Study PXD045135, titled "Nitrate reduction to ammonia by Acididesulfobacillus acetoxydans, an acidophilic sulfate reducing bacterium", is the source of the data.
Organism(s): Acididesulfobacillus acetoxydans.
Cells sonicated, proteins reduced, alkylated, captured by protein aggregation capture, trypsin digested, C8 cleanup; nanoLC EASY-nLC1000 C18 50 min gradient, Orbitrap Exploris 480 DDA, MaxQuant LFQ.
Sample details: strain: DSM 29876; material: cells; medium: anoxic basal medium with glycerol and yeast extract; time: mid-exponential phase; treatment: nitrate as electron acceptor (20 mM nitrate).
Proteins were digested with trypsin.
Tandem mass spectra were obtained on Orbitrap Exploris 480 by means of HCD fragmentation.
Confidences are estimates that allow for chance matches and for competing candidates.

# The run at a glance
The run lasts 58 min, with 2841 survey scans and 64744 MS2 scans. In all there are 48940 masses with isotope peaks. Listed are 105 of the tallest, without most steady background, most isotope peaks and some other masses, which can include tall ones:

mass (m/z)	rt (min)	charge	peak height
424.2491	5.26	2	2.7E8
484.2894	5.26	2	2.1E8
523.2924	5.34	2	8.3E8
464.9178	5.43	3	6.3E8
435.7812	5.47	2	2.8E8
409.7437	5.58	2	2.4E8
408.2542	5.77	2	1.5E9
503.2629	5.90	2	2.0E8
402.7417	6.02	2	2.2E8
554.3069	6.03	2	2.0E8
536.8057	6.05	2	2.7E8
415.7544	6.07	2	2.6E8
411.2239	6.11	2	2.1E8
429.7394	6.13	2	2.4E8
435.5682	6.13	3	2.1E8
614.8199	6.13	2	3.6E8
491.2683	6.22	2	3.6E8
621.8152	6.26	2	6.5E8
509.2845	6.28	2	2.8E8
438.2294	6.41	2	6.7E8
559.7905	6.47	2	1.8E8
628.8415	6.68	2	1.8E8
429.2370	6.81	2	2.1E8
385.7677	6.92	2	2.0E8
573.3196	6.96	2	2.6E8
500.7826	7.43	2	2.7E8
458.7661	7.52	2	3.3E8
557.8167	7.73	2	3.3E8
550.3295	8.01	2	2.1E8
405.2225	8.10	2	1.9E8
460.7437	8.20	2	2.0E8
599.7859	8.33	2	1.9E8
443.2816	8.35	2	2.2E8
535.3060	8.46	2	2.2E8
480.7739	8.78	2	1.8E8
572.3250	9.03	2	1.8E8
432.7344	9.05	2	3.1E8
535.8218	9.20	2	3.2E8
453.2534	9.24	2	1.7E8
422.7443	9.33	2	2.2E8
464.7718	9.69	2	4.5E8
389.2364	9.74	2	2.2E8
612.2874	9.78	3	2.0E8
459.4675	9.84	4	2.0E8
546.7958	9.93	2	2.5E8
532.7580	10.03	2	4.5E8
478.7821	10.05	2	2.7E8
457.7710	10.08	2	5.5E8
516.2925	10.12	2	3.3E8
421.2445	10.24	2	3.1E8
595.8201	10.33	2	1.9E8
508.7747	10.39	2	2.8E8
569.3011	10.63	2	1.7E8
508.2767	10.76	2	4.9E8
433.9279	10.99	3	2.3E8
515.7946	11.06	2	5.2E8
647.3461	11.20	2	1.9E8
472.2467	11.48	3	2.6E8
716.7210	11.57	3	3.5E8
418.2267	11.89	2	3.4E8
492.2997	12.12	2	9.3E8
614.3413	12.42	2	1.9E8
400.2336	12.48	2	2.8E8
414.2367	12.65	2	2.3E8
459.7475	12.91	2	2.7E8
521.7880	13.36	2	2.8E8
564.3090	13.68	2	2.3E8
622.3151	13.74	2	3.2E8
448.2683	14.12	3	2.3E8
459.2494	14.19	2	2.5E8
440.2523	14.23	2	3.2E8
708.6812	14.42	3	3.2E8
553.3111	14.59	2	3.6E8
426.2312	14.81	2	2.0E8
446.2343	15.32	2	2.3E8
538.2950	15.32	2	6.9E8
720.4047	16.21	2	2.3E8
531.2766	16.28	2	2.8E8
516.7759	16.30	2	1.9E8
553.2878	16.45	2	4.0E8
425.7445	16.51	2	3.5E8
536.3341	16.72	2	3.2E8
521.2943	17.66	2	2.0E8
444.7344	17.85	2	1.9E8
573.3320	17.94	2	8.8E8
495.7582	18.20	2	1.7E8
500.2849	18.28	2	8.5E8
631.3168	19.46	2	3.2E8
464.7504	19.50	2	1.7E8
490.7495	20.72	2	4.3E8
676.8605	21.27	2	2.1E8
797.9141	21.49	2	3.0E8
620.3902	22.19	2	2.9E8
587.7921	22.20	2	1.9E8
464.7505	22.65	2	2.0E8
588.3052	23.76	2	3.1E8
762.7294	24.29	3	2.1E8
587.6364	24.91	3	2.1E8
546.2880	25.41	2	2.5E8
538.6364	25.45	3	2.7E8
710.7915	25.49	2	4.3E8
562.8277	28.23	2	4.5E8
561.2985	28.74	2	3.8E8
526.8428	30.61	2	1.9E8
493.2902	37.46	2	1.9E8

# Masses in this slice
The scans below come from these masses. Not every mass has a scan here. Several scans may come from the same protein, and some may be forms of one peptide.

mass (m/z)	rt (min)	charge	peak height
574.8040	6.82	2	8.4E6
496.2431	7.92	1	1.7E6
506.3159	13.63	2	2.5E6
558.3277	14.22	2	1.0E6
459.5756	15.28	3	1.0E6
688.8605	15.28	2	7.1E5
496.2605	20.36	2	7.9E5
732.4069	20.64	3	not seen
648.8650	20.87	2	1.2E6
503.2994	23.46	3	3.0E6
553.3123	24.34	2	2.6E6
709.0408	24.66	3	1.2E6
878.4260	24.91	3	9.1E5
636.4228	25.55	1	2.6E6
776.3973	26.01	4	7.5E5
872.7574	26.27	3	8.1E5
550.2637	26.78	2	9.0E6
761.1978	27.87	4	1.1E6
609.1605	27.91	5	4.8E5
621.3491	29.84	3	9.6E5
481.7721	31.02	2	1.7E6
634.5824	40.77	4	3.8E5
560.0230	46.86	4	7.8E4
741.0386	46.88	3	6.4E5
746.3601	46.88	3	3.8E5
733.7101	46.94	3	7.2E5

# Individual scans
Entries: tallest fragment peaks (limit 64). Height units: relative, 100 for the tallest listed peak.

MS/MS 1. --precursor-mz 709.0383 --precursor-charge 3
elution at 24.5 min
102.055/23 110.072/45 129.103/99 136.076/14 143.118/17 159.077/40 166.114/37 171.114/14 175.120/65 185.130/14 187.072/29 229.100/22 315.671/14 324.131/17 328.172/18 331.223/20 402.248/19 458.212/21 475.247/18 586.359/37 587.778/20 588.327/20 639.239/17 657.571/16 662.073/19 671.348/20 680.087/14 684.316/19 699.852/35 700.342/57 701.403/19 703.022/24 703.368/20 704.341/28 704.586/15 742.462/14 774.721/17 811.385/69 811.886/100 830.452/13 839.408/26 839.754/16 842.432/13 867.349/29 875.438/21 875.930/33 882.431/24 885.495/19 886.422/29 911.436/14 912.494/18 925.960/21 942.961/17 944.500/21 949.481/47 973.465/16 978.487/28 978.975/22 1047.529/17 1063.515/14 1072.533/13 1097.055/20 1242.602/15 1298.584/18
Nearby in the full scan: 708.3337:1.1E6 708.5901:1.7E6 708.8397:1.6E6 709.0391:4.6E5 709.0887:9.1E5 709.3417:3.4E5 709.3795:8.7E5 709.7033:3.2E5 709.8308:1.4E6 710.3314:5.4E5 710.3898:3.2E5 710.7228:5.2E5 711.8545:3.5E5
Candidates:
1. RWDPEQVEEEKIPALGTK 90%
Identified fragments:
y6: 586.359
b3 +RWD: 458.212
b5 +PE: 684.316
b7 +QV: 911.436
b10 +EEE: 1298.584
y1-H2O: 129.103
p-H2O 3+: 703.022
p-NH3 3+: 703.368
imm(E): 102.055
Probable co-eluting peptide: MDNNNELWQVR/2 at m/z 709.83, with y1 175.120, y3 402.248, y4 588.327, y6 830.452, y7 944.500

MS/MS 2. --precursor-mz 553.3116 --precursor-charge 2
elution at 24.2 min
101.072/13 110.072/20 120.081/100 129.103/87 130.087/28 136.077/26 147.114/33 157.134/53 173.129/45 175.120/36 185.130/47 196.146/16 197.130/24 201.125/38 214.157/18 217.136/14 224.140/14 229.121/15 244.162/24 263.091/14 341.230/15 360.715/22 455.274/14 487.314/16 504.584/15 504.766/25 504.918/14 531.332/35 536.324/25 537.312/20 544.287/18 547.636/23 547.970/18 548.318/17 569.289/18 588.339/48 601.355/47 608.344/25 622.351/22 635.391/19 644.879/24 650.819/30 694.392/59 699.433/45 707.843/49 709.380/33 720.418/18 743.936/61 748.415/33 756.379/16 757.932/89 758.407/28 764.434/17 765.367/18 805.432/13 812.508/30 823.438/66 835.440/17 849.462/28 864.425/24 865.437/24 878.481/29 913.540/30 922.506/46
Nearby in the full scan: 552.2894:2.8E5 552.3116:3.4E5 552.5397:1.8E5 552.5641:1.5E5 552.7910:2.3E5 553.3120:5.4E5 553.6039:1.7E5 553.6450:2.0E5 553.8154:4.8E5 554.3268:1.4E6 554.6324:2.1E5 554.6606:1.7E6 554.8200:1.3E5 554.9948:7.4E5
Candidates:
1. AGVNEVTIFR 90%
Identified fragments:
y1 +R: 175.120
y4 +TIF: 536.324
y5 +V: 635.391
y6 +E: 764.434
y7 +N: 878.481
a2: 101.072
imm(F): 120.081

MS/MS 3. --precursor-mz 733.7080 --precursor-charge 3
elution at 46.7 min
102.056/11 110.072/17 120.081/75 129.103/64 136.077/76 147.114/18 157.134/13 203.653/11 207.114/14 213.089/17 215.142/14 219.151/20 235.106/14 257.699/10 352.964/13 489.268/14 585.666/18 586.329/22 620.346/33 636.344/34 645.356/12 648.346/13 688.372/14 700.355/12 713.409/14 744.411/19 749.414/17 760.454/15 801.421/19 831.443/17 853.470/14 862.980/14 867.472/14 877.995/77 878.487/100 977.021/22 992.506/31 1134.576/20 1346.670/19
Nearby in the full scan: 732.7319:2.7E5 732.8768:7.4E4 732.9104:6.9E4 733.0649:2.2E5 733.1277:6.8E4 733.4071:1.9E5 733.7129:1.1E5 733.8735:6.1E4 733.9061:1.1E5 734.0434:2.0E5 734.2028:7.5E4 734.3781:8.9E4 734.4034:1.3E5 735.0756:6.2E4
Candidates:
1. YASLATVFPDAADQLFEAAAK 90%
Identified fragments:
y1 +K: 147.114
y5: 489.268
y6 +F: 636.344
y7 +L: 749.414
y9 +DQ: 992.506
y11 +AA: 1134.576
y13 +PD: 1346.670
b2 +YA: 235.106
y1-H2O: 129.103
b7-H2O: 688.372
a2: 207.114
imm(E): 102.056
imm(F): 120.081
imm(Y): 136.077

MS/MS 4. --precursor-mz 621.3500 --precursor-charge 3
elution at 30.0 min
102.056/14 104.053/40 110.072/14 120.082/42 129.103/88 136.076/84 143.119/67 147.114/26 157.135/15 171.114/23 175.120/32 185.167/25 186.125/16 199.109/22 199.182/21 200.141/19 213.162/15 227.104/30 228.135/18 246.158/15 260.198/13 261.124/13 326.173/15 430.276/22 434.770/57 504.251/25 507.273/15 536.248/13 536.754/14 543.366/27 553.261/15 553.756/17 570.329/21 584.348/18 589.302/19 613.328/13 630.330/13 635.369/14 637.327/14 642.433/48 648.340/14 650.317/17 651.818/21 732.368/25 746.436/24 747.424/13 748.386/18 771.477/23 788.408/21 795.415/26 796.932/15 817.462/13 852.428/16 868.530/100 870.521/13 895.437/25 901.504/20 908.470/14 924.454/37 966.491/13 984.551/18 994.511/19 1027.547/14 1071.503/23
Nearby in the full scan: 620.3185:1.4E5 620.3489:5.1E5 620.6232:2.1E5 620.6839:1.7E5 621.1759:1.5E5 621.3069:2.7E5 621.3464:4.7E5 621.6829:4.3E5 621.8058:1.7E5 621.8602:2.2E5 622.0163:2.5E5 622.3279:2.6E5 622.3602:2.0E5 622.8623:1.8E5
Candidates:
1. FKNNEVYVPEVLIAAR 99%
Identified fragments:
y1 +R: 175.120
y2 +A: 246.158
y4 +IA: 430.276
y5 +L: 543.366
y6 +V: 642.433
y7 +E: 771.477
y8 +P: 868.530
y8 2+: 434.770
b6: 732.368
b7 +Y: 895.437
b8 +V: 994.511
b11-NH3 2+: 651.818
internal VPE: 326.173
imm(E): 102.056
imm(F): 120.082
imm(Y): 136.076

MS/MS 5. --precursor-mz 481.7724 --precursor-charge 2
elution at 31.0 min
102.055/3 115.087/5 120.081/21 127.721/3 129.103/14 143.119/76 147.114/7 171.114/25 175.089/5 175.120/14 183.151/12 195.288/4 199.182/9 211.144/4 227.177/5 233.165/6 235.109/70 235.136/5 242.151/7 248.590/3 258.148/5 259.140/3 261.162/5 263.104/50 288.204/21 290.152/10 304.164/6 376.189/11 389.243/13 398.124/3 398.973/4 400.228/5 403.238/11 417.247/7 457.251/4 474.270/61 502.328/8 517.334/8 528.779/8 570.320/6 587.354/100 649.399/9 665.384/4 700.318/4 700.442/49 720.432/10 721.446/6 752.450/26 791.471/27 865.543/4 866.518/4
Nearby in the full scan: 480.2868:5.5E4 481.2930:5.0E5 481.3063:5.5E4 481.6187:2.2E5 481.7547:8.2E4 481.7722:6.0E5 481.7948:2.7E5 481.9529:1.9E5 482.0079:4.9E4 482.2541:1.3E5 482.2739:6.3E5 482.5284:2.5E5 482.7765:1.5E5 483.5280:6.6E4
Candidates:
1. DFILGEIR 99%
Identified fragments:
y1 +R: 175.120
y2 +I: 288.204
y3 +E: 417.247
y4 +G: 474.270
y5 +L: 587.354
y6 +I: 700.442
b2 +DF: 263.104
b3 +I: 376.189
a2: 235.109
internal IL-CO: 199.182
internal IL: 227.177
internal FI-CO: 233.165
internal FI: 261.162
imm(E): 102.055
imm(F): 120.081
Probable co-eluting peptide: GIAAFILEK/2 at m/z 481.29, with y1 147.114, b2 171.114, b3 242.151, y3 389.243, y4 502.328, y5 649.399, y6 720.432, y7 791.471

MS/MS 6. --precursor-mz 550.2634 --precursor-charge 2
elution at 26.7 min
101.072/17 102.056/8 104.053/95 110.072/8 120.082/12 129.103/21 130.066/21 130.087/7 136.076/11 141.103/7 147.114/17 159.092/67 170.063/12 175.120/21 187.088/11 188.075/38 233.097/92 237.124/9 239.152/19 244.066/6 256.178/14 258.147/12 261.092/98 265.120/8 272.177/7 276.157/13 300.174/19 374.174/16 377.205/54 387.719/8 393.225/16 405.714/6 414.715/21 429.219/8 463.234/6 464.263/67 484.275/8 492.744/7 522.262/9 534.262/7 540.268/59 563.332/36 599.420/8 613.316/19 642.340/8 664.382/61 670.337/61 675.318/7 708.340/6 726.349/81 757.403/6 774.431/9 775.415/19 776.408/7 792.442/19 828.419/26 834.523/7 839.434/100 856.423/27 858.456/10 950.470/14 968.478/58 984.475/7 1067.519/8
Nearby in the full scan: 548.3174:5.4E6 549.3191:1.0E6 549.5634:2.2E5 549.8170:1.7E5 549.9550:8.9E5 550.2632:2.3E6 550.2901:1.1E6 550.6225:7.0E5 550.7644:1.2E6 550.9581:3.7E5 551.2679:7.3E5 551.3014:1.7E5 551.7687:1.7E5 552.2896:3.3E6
Candidates:
1. MELWYTEK 99%
Identified fragments:
y1 +K: 147.114
y2 +E: 276.157
y3 +T: 377.205
y4 +Y: 540.268
y5 +W: 726.349
y6 +L: 839.434
y7 +E: 968.478
b2 +ME: 261.092
b3 +L: 374.174
y1-H2O: 129.103
y1-NH3: 130.087
y2-H2O: 258.147
y4-H2O: 522.262
y5-H2O: 708.340
y7-H2O: 950.470
a2: 233.097
internal YT-CO: 237.124
internal YT: 265.120
internal LW-CO: 272.177
internal LW: 300.174
internal LWY: 463.234
imm(E): 102.056
imm(M): 104.053
imm(Y): 136.076
imm(W): 159.092
Probable co-eluting peptide: VRPMEGWQTVAFAR/3 at m/z 549.96, with y1 175.120, b2 256.178, y3 393.225, y4 464.263, b4 484.275, y5 563.332, b5 613.316, y6 664.382, b6 670.337, y7 792.442, b7 856.423, b8 984.475

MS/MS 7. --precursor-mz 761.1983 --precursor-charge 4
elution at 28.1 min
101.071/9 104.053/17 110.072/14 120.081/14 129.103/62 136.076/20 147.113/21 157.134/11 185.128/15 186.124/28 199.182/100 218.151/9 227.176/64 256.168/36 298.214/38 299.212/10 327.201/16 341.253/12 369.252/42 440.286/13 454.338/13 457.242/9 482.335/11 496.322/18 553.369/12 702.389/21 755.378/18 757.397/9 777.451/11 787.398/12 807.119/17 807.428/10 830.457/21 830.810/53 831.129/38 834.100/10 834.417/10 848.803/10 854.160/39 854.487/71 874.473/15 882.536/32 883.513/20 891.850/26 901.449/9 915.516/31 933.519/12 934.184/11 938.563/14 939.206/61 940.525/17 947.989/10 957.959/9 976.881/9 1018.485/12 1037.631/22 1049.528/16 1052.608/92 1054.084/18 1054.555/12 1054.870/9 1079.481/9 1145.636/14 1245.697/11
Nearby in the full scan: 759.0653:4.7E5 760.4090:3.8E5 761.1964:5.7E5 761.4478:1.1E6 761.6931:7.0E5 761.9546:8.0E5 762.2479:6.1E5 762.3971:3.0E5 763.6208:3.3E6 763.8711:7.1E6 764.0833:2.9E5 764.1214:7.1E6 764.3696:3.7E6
Candidates:
1. LLAALAAEGKPQDPLFQQIVAKKDHLVK 90%
Identified fragments:
y1 +K: 147.113
y4 +HLV: 496.322
y9: 1037.631
y13 2+: 777.451
y15 2+ +PL: 882.536
y22 3+: 830.457
y23 3+ +A: 854.160
y24 3+ +L: 891.850
y25 3+ +A: 915.516
y26 3+ +A: 939.206
y27 3+ +L: 976.881
b2 +LL: 227.176
b3 +A: 298.214
b4 +A: 369.252
b5 +L: 482.335
b6 +A: 553.369
b10: 938.563
b20 2+: 1052.608
y1-H2O: 129.103
y3-H2O: 341.253
a2: 199.182
a5: 454.338
internal LA-CO: 157.134
internal LA: 185.128
internal GK: 186.124
internal LAA: 256.168
internal AALA: 327.201
imm(Q): 101.071
imm(H): 110.072
imm(F): 120.081
y23 3+ M+1: 854.487

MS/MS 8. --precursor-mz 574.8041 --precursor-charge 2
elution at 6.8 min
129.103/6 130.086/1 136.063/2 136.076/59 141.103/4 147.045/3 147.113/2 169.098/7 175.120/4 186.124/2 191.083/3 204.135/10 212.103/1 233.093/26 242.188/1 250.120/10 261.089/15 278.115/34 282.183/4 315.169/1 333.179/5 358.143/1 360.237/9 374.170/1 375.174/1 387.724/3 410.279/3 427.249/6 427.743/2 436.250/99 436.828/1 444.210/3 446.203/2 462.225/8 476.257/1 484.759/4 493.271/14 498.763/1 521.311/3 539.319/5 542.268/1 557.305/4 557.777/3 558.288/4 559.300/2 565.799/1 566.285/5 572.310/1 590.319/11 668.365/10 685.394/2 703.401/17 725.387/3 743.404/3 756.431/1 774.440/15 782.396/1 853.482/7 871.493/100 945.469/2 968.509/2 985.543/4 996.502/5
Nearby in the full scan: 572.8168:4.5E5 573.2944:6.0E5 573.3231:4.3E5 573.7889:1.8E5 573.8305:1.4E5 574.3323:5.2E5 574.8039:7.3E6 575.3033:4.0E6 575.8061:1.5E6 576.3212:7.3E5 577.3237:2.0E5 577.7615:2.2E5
Candidates:
1. YNPALKEEGK 99%
Identified fragments:
y1 +K: 147.113
y2 +G: 204.135
y3 +E: 333.179
y4 +E: 462.225
y5 +K: 590.319
y6 +L: 703.401
y7 +A: 774.440
y7 2+: 387.724
y8 +P: 871.493
y8 2+: 436.250
y9 +N: 985.543
y9 2+: 493.271
b2 +YN: 278.115
b3 +P: 375.174
b4 +A: 446.203
b8: 945.469
y1-H2O: 129.103
y1-NH3: 130.086
y2-H2O: 186.124
y3-H2O: 315.169
y4-H2O: 444.210
y5-H2O: 572.310
y6-H2O: 685.394
y7-H2O: 756.431
y8-H2O: 853.482
y8-H2O 2+: 427.249
y9-NH3: 968.509
y9-NH3 2+: 484.759
b2-NH3: 261.089
b3-NH3: 358.143
b5-NH3: 542.268
a2: 250.120
p-H2O 2+: 565.799
p-NH3 2+: 566.285
internal PA-CO: 141.103
internal PA: 169.098
internal NP: 212.103
internal LK: 242.188
internal PAL: 282.183
internal PALK: 410.279
internal PALKE: 539.319
internal PALKEE: 668.365
imm(Y): 136.076

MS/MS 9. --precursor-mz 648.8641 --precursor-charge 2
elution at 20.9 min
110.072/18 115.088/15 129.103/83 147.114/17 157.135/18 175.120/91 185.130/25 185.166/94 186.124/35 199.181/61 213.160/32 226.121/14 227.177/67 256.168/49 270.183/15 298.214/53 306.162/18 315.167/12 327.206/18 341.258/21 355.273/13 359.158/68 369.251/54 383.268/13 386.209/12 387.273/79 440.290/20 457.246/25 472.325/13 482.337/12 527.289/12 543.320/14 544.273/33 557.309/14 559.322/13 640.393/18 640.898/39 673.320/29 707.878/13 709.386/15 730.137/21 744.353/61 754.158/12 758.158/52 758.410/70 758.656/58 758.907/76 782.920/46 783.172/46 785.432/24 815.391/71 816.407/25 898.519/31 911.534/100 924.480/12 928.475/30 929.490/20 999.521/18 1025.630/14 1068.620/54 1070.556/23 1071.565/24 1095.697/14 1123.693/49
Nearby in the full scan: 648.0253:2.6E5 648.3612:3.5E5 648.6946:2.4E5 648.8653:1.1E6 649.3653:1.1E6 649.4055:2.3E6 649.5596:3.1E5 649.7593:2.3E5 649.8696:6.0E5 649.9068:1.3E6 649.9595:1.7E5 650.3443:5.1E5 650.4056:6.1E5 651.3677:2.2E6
Compared with scan 7, the neutral mass is about 1745.05 Da lighter. Recurring here: that scan's b2, b3, b4 and b5.
Candidates:
1. LLAALAAEGKPQD 99%
Identified fragments:
y3 +PQD: 359.158
y5 +GK: 544.273
y6 +E: 673.320
y7 +A: 744.353
y8 +A: 815.391
y9 +L: 928.475
y10 +A: 999.521
y11 +A: 1070.556
b2 +LL: 227.177
b3 +A: 298.214
b4 +A: 369.251
b5 +L: 482.337
a2: 199.181
a4: 341.258
internal LAA: 256.168
internal EGK: 315.167
internal AALA: 327.206
internal AEGK: 386.209
y11 M+1: 1071.565

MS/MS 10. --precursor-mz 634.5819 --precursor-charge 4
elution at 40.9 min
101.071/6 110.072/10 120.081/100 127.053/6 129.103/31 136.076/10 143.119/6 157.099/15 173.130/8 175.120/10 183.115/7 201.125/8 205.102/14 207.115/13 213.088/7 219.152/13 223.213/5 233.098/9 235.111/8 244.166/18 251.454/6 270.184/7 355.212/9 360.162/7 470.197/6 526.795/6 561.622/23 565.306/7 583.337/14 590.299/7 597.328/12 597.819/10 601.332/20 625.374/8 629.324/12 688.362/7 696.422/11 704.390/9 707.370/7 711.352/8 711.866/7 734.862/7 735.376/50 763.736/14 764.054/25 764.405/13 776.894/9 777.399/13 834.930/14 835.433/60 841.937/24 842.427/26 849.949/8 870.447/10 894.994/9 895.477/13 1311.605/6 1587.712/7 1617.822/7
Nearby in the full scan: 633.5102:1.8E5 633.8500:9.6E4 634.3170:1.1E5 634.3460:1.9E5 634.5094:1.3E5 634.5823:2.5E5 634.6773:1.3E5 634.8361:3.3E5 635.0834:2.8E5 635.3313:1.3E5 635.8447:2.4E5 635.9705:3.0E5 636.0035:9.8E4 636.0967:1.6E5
Candidates:
1. YASLATVFPDAADQLFEAAAKHAK 60%
2. something unlisted 40%
Identified fragments:
y3 +HAK: 355.212
y6 +AAK: 625.374
y7 +A: 696.422
y16 2+: 841.937
y16 3+: 561.622
b2 +YA: 235.111
y1-H2O: 129.103
y2-NH3: 201.125
b7-H2O: 688.362
b8-H2O: 835.433
a2: 207.115
imm(Q): 101.071
imm(H): 110.072
imm(F): 120.081
imm(Y): 136.076

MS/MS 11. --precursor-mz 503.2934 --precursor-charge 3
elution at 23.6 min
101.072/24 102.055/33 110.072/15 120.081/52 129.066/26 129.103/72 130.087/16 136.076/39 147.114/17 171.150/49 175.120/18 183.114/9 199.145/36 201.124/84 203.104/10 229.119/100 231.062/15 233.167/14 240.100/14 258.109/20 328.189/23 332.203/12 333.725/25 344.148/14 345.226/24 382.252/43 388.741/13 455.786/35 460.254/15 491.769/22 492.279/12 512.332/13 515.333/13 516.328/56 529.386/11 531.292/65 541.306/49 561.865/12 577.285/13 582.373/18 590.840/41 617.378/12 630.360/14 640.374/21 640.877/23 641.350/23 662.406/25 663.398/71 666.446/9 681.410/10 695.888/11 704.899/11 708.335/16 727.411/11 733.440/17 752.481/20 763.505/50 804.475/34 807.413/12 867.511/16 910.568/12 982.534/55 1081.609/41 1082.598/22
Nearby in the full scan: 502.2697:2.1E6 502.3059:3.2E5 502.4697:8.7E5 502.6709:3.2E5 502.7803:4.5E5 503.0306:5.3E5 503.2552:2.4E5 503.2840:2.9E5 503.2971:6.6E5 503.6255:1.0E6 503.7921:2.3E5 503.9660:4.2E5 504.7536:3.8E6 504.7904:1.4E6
Candidates:
1. VEVVVDDGIAHVKK 99%
Identified fragments:
y1 +K: 147.114
y5: 582.373
y7 +GI: 752.481
y8 +D: 867.511
y9 +D: 982.534
y9 2+: 491.769
y10 +V: 1081.609
y10 2+: 541.306
y11 2+ +V: 590.840
y12 2+ +V: 640.374
y13 2+ +E: 704.899
b2 +VE: 229.119
b3 +V: 328.189
b6 +VVD: 641.350
y1-H2O: 129.103
y1-NH3: 130.087
y13-H2O 2+: 695.888
a2: 201.124
imm(E): 102.055
imm(H): 110.072
y12 2+ M+1: 640.877
Probable co-eluting peptide: GAEQVLFPHLIKR/3 at m/z 503.30, with b2 129.066, y1 175.120, b3 258.109, y4 529.386, y5 666.446, y7 910.568

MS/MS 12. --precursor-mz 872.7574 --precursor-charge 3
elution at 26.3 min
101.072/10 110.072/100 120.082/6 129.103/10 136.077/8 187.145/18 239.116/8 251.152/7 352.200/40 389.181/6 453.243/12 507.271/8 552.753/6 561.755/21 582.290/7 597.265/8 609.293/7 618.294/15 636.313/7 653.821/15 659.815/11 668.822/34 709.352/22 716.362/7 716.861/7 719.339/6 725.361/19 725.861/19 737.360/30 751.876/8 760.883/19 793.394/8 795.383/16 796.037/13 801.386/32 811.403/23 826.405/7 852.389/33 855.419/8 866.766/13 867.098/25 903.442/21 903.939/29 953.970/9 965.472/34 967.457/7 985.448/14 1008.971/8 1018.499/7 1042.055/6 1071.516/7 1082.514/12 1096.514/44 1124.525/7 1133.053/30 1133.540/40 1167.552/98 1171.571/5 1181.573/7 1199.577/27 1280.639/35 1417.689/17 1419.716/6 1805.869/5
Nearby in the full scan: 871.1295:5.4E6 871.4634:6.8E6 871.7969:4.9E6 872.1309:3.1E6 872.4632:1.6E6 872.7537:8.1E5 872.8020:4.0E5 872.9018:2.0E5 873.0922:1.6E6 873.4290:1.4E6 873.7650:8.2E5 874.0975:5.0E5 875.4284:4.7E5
Candidates:
1. TLHTEQTPYQHLAMIDTEQFGR 99%
Identified fragments:
y4: 507.271
y5 +E: 636.313
y6 +T: 737.360
y7 +D: 852.389
y8 +I: 965.472
y9 +M: 1096.514
y10 +A: 1167.552
y11 +L: 1280.639
y12 +H: 1417.689
y12 2+: 709.352
y15 +PYQ: 1805.869
y15 2+: 903.442
y16 2+ +T: 953.970
y18 2+ +EQ: 1082.514
y19 2+ +T: 1133.053
y20 3+ +H: 801.386
b3 +TLH: 352.200
b4 +T: 453.243
b5 +E: 582.290
b7 +QT: 811.403
b9 +PY: 1071.516
b10 +Q: 1199.577
b11 2+ +H: 668.822
b12 2+ +L: 725.361
b13 2+ +A: 760.883
b14 2+ +M: 826.405
y5-H2O: 618.294
y19-NH3 2+: 1124.525
b7-H2O: 793.394
b10-H2O: 1181.573
b11-H2O 2+: 659.815
b12-H2O 2+: 716.362
b13-H2O 2+: 751.876
a2: 187.145
p-H2O 3+: 866.766
internal HT: 239.116
internal LH: 251.152
internal PYQ: 389.181
imm(Q): 101.072
imm(H): 110.072
imm(F): 120.082
imm(Y): 136.077
b12-H2O 2+ M+1: 716.861
b12 2+ M+1: 725.861
p-H2O 3+ M+1: 867.098
y15 2+ M+1: 903.939

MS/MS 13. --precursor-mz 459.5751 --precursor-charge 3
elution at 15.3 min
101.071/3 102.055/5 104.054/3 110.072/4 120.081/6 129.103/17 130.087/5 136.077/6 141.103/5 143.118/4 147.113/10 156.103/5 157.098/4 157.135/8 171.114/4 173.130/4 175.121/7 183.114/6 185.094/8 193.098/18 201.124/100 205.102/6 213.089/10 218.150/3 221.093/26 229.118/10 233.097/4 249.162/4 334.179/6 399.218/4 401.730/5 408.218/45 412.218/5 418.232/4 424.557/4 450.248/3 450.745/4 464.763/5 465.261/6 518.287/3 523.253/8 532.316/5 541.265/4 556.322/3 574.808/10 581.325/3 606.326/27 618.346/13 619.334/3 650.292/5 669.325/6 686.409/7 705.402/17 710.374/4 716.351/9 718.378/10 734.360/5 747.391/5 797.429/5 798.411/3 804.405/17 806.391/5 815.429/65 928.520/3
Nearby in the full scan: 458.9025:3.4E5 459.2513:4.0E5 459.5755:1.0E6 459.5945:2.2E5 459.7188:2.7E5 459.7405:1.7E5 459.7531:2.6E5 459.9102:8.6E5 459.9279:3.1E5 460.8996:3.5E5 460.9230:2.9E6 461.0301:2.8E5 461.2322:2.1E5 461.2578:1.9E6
Candidates:
1. DIGYLPGEKEQK 99%
Identified fragments:
y1 +K: 147.113
y4 +KEQ: 532.316
y6 +GE: 718.378
y7 +P: 815.429
y7 2+: 408.218
y8 +L: 928.520
y8 2+: 464.763
y10 2+ +GY: 574.808
b2 +DI: 229.118
b7: 716.351
y1-H2O: 129.103
y1-NH3: 130.087
y7-H2O: 797.429
y7-NH3: 798.411
y7-H2O 2+: 399.218
a2: 201.124
internal IG-CO: 143.118
internal IG: 171.114
internal GY-CO: 193.098
internal GY: 221.093
internal IGY: 334.179
internal PGEKE: 541.265
internal PGEKEQ: 669.325
imm(Q): 101.071
imm(E): 102.055
imm(Y): 136.077

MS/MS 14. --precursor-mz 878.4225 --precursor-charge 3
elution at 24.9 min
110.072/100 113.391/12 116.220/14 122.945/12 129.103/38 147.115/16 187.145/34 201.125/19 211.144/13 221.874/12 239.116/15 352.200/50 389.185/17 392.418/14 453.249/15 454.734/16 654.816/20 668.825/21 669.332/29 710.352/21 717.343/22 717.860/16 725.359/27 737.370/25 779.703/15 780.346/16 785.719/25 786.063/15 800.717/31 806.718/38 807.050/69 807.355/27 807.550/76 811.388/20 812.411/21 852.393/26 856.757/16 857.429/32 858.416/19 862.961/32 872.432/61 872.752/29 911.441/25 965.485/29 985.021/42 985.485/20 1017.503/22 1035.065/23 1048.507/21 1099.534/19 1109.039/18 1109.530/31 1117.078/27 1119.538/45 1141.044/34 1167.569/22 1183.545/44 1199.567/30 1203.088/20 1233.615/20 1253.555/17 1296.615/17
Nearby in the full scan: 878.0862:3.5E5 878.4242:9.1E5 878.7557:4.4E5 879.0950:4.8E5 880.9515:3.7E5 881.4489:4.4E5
Candidates:
1. TLHTEQTPYQHLAM(+15.99)IDTEQFGR with an M+1 precursor 99%
Identified fragments:
y6: 737.370
y7 +D: 852.393
y8 +I: 965.485
y10 +AM(+15.99): 1183.545
y11 +L: 1296.615
y12 2+ +H: 717.343
y15 2+ +PYQ: 911.441
y19 2+: 1141.044
y20 3+ +H: 806.718
b3 +TLH: 352.200
b4 +T: 453.249
b6 +EQ: 710.352
b7 +T: 811.388
b8 2+ +P: 454.734
b10 +YQ: 1199.567
b11 2+ +H: 668.825
b12 2+ +L: 725.359
y9-CH4SO: 1048.507
y19-CH4SO 2+: 1109.039
a2: 187.145
p-CH4SO 3+: 856.757
p-NH3 3+: 872.432
internal PYQ: 389.185
imm(H): 110.072
b11 2+ M+1: 669.332
y20 3+ M+1: 807.050

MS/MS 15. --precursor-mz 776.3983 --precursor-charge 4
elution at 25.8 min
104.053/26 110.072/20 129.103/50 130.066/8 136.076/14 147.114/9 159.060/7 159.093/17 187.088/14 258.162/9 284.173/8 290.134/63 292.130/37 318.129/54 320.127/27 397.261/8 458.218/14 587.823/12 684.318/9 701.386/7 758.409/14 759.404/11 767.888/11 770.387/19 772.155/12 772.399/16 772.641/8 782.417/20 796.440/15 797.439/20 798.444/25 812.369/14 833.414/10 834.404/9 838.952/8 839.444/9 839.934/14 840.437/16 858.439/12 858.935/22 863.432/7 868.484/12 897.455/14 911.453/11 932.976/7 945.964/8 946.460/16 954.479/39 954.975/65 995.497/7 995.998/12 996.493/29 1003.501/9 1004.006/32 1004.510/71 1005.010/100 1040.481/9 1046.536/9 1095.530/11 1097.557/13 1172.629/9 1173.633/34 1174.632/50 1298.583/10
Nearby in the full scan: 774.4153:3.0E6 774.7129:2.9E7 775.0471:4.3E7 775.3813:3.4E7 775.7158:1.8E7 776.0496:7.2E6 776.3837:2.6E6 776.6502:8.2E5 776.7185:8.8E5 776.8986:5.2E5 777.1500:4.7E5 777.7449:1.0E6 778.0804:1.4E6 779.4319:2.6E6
Against scan 1, the neutral mass is about 977.47 Da heavier. Recurring here: that scan's b3, b5, b7 and b10.
Candidates:
1. RWDPEQVEEEKIPALGTKYYSADIHK 99%
Identified fragments:
y1 +K: 147.114
y2 +H: 284.173
y3 +I: 397.261
y7: 833.414
y8 +Y: 996.493
y14 2+: 782.417
y15 2+ +I: 838.952
b3 +RWD: 458.218
b5 +PE: 684.318
b6 +Q: 812.369
b7 +V: 911.453
b8 +E: 1040.481
b10 +EE: 1298.583
b12 2+ +KI: 770.387
y1-H2O: 129.103
p-NH3 4+: 772.155
imm(H): 110.072
imm(Y): 136.076
imm(W): 159.093
p-NH3 4+ M+1: 772.399

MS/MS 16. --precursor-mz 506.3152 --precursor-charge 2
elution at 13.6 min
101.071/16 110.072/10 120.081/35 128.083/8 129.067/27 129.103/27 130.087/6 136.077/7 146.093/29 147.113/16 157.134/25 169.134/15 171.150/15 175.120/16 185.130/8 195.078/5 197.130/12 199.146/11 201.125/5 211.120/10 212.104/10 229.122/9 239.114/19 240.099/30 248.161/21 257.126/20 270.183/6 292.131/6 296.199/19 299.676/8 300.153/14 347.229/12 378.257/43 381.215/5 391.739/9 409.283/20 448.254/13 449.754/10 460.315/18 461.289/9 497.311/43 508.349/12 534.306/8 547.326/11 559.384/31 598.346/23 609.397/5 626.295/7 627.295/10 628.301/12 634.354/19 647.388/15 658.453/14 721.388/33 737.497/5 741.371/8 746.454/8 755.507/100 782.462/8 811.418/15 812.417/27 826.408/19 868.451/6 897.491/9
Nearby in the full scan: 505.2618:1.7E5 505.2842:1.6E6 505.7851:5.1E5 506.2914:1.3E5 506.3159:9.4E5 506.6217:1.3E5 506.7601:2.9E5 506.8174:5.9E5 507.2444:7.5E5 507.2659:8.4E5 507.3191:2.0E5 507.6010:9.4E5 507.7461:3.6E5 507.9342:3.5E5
Candidates:
1. QQPVVLVTK 99%
Identified fragments:
y1 +K: 147.113
y2 +T: 248.161
y3 +V: 347.229
y4 +L: 460.315
y5 +V: 559.384
y6 +V: 658.453
y7 +P: 755.507
y7 2+: 378.257
b2 +QQ: 257.126
y1-H2O: 129.103
y1-NH3: 130.087
y7-H2O: 737.497
b2-H2O: 239.114
b2-NH3: 240.099
b5-H2O: 534.306
b6-H2O: 647.388
b7-H2O: 746.454
a1: 101.071
p-H2O 2+: 497.311
internal PV-CO: 169.134
internal VV-CO: 171.150
internal PV: 197.130
internal VV: 199.146
internal VT: 201.125
internal PVV: 296.199
internal PVVL: 409.283
internal PVVLV: 508.349
internal PVVLVT: 609.397

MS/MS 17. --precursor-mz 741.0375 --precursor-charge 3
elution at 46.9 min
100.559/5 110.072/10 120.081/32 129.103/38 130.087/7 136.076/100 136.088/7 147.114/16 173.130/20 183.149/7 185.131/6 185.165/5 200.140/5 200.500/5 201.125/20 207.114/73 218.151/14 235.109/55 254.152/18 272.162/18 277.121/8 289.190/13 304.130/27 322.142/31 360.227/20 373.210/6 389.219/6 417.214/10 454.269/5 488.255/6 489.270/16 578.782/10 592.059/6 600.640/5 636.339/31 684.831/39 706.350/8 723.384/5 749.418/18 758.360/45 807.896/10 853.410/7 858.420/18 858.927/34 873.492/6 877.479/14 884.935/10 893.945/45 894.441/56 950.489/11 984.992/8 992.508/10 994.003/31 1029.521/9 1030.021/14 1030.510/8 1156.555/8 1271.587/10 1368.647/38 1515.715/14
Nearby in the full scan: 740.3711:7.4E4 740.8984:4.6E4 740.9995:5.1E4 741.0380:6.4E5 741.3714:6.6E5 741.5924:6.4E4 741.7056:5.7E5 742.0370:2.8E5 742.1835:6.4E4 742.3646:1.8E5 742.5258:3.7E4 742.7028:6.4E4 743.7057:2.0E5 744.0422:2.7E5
Relative to scan 3, this peptide measures about 21.99 Da heavier. Shared peaks include that scan's b2, y1, y5, y6 and y7. Moved by the same mass: that scan's y11 to 1156.555, y13 to 1368.647.
Candidates:
1. YASLATVFPDAADQLFEAAAK with a sodium ion in place of a proton (+21.982 Da) (unlocalised) 90%
Identified fragments:
y1 +K: 147.114
y2 +A: 218.151
y3 +A: 289.190
y4 +A: 360.227
y5 +E: 489.270
y6 +F: 636.339
y7 +L: 749.418
y8 +Q: 877.479
y11 +AAD(+21.98): 1156.555
y11 2+: 578.782
y12 +D: 1271.587
y13 +P: 1368.647
y13 2+: 684.831
y14 +F: 1515.715
y14 2+: 758.360
y15 2+ +V: 807.896
y16 2+ +T: 858.420
y17 2+ +A: 893.945
y19 2+ +SL: 994.003
y20 2+ +A: 1029.521
b2 +YA: 235.109
b3 +S: 322.142
b9: 950.489
y1-H2O: 129.103
y1-NH3: 130.087
y2-H2O: 200.140
y2-NH3: 201.125
y3-NH3: 272.162
y17-H2O 2+: 884.935
y19-H2O 2+: 984.992
b3-H2O: 304.130
b4-H2O: 417.214
b5-H2O: 488.255
a2: 207.114
internal LA: 185.131
internal FE: 277.121
internal SLAT: 373.210
internal QLF: 389.219
imm(F): 120.081
imm(Y): 136.076
y16 2+ M+1: 858.927
y17 2+ M+1: 894.441
y20 2+ M+1: 1030.021

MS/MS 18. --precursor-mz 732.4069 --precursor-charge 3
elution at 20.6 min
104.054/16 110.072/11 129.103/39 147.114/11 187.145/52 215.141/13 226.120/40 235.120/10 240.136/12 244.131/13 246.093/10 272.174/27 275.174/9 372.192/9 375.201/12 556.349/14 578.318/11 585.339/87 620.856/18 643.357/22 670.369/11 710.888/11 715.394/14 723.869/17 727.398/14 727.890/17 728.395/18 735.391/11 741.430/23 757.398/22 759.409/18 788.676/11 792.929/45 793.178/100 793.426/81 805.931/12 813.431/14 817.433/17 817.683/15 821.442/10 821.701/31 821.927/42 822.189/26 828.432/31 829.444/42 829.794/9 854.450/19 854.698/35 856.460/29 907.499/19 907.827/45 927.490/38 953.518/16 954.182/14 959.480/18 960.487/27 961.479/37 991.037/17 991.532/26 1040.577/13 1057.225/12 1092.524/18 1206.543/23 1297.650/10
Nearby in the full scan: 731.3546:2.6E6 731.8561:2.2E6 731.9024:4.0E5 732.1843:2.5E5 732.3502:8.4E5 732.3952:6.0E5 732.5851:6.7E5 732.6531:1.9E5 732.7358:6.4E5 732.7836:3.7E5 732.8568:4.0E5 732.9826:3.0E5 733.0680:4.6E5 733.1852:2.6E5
Candidates:
1. TLDQLRDKGQLADGVPLGGGGK 90%
Identified fragments:
y1 +K: 147.114
y5: 375.201
y7 +PL: 585.339
y9 +GV: 741.430
y10 +D: 856.460
y11 +A: 927.490
y12 +L: 1040.577
y20 2+: 991.037
b2 +TL: 215.141
b10 2+: 578.318
b12 2+ +LA: 670.369
b13 2+ +D: 727.890
b15 2+ +GV: 805.931
b16 2+ +P: 854.450
y1-H2O: 129.103
y3-NH3: 244.131
b8-NH3: 953.518
a2: 187.145
b13 2+ M+1: 728.395
y20 2+ M+1: 991.532
Probable co-eluting peptide: GTVNMMANGPGSLGR/2 at m/z 731.35, with b4 372.192, y7 643.357, y8 757.398, y9 828.432, y10 959.480

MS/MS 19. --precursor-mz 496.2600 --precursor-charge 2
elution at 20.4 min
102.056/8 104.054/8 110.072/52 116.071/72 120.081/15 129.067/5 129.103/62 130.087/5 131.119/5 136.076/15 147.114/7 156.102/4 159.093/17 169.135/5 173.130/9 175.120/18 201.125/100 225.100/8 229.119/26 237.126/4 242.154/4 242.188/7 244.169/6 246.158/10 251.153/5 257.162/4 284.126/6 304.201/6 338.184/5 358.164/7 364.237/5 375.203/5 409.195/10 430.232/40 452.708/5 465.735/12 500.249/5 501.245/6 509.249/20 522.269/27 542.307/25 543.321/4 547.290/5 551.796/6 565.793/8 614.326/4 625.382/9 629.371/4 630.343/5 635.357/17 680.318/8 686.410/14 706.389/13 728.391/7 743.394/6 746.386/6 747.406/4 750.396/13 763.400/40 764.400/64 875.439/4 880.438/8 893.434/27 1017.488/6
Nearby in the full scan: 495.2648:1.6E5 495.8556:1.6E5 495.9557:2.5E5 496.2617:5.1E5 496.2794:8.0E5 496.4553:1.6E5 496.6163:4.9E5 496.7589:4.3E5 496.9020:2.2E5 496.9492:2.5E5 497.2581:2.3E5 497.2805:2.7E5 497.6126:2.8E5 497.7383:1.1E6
Relative to scan 13, the neutral mass is about 385.20 Da lighter. The peaks in common include scan 13's b2 and y1. Shifted by that mass: that scan's y7 to 430.232 (y4 here), y8 to 543.321 (y5 here).
Candidates:
1. DIGYLPGEK 99%
Identified fragments:
y1 +K: 147.114
y4 +PGE: 430.232
y5 +L: 543.321
y6 +Y: 706.389
y7 +G: 763.400
b2 +DI: 229.119
y1-H2O: 129.103
y1-NH3: 130.087
y7-NH3: 746.386
a2: 201.125
internal PGE: 284.126
imm(E): 102.056
imm(Y): 136.076

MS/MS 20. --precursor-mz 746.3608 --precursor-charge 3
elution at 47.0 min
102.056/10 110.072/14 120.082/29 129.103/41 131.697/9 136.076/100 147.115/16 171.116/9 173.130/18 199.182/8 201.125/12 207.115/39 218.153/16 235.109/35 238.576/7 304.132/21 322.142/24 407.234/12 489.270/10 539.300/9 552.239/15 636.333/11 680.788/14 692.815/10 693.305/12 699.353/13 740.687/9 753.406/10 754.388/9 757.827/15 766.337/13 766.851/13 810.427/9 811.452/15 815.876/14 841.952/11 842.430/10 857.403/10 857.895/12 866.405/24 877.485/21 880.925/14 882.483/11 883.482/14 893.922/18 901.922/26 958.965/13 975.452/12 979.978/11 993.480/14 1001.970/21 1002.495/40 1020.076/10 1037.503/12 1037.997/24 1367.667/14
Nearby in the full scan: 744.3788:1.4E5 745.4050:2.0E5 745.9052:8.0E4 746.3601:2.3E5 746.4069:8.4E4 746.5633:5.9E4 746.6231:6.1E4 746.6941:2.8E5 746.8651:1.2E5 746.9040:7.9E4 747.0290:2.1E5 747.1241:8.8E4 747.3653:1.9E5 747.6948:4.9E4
Against scan 3, this peptide measures about 37.96 Da heavier. Recurring here: that scan's b2, y1, y5 and y6.
Candidates:
1. YASLATVFPDAADQLFEAAAK with a potassium ion in place of a proton (+37.956 Da) (unlocalised) 90%
Identified fragments:
y1 +K: 147.115
y2 +A: 218.153
y5 +EAA: 489.270
y6 +F: 636.333
y8 +QL: 877.485
y13 2+: 692.815
y14 2+ +F: 766.337
y15 2+ +V: 815.876
y16 2+ +T: 866.405
y17 2+ +A: 901.922
y19 2+ +SL: 1001.970
y20 2+ +A: 1037.503
b2 +YA: 235.109
b3 +S: 322.142
y1-H2O: 129.103
y2-NH3: 201.125
y14-NH3 2+: 757.827
y16-H2O 2+: 857.403
y16-NH3 2+: 857.895
y19-NH3 2+: 993.480
b3-H2O: 304.132
a2: 207.115
p-NH3 3+: 740.687
imm(E): 102.056
imm(F): 120.082
imm(Y): 136.076
y20 2+ M+1: 1037.997

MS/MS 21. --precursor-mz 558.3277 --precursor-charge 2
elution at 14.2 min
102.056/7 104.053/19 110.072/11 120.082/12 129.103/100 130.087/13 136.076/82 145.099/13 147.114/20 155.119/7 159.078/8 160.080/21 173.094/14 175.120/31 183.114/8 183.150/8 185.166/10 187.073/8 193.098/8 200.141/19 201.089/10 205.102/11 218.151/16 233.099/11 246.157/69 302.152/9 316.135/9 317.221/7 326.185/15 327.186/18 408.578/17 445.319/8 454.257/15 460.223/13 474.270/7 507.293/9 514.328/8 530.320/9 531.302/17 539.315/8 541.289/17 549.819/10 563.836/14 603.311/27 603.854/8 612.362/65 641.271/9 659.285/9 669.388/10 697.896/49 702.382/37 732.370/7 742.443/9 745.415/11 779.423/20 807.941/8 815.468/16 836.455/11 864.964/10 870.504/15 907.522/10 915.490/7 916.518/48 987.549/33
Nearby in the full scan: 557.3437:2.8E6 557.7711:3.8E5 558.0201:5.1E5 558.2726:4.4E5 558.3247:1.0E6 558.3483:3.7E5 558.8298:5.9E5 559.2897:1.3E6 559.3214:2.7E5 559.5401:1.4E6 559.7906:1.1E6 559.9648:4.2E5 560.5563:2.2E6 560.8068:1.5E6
Candidates:
1. KATLVEIDAR 99%
Identified fragments:
y1 +R: 175.120
y2 +A: 246.157
y4 +ID: 474.270
y5 +E: 603.311
y6 +V: 702.382
y7 +L: 815.468
y8 +T: 916.518
y9 +A: 987.549
b2 +KA: 200.141
b8: 870.504
b2-NH3: 183.114
p-NH3 2+: 549.819
imm(E): 102.056

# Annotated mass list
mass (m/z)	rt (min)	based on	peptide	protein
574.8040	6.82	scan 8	YNPALKEEGK	Pyruvate:ferredoxin oxidoreductase (A0A8S0XVN2)
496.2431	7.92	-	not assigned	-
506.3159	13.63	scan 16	QQPVVLVTK	PIN domain protein (A0A8S0WWM7)
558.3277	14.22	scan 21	KATLVEIDAR	speE
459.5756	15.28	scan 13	DIGYLPGEKEQK	PIN domain protein (A0A8S0WWM7)
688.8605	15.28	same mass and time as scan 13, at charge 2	DIGYLPGEKEQK	PIN domain protein (A0A8S0WWM7)
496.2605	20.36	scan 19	DIGYLPGEK	PIN domain protein (A0A8S0WWM7)
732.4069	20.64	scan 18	TLDQLRDKGQLADGVPLGGGGK	PIN domain protein (A0A8S0WWM7)
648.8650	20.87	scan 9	LLAALAAEGKPQD	Pyruvate:ferredoxin oxidoreductase (A0A8S0XVN2)
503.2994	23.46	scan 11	VEVVVDDGIAHVKK	speE
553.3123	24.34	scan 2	AGVNEVTIFR	Bacterial regulatory proteins, tetR family (A0A8S0XA95)
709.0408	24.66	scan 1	RWDPEQVEEEKIPALGTK	speE
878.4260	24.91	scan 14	TLHTEQTPYQHLAM(+15.99)IDTEQFGR with an M+1 precursor	speE
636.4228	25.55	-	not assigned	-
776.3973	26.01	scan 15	RWDPEQVEEEKIPALGTKYYSADIHK	speE
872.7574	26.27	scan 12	TLHTEQTPYQHLAMIDTEQFGR	speE
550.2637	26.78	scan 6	MELWYTEK	speE
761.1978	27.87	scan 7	LLAALAAEGKPQDPLFQQIVAKKDHLVK	Pyruvate:ferredoxin oxidoreductase (A0A8S0XVN2)
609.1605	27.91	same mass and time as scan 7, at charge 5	LLAALAAEGKPQDPLFQQIVAKKDHLVK	Pyruvate:ferredoxin oxidoreductase (A0A8S0XVN2)
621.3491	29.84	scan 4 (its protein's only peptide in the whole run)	FKNNEVYVPEVLIAAR	Cobalamin (Vitamin B12)-binding domain protein (A0A8S0XB88) (rests on one peptide)
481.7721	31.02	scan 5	DFILGEIR	Pyruvate:ferredoxin oxidoreductase (A0A8S0XVN2)
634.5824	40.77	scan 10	YASLATVFPDAADQLFEAAAKHAK (uncertain)	Pyruvate:ferredoxin oxidoreductase (A0A8S0XVN2), if the peptide is right
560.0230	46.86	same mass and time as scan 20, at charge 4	YASLATVFPDAADQLFEAAAK with a potassium ion in place of a proton (+37.956 Da) (unlocalised)	Pyruvate:ferredoxin oxidoreductase (A0A8S0XVN2)
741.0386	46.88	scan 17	YASLATVFPDAADQLFEAAAK, carrying a sodium ion in place of a proton (+21.982 Da) at an undetermined site	Pyruvate:ferredoxin oxidoreductase (A0A8S0XVN2)
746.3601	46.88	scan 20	YASLATVFPDAADQLFEAAAK, carrying a potassium ion in place of a proton (+37.956 Da) at an undetermined site	Pyruvate:ferredoxin oxidoreductase (A0A8S0XVN2)
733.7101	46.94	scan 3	YASLATVFPDAADQLFEAAAK	Pyruvate:ferredoxin oxidoreductase (A0A8S0XVN2)

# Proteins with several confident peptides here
- Scans 1, 6, 11, 12, 14, 15 and 21: 6 peptides of Polyamine aminopropyltransferase (speE, A0A8S0W6K7). These scans cover residues 1-8, 22-43, 101-110, 132-145 and 237-262 of its 276 residues.
- Scans 3, 5, 7, 8, 9, 17 and 20: 5 peptides of Pyruvate:ferredoxin oxidoreductase (DEACI_1060, A0A8S0XVN2). These scans cover residues 932-959, 1106-1115 and 1131-1159 of its 1178 residues. Scan 10 may belong here too.
- Scans 13, 16, 18 and 19: 4 peptides of PIN domain protein (DEACI_1044, A0A8S0WWM7). These scans cover residues 57-78, 116-124 and 286-297 of its 444 residues.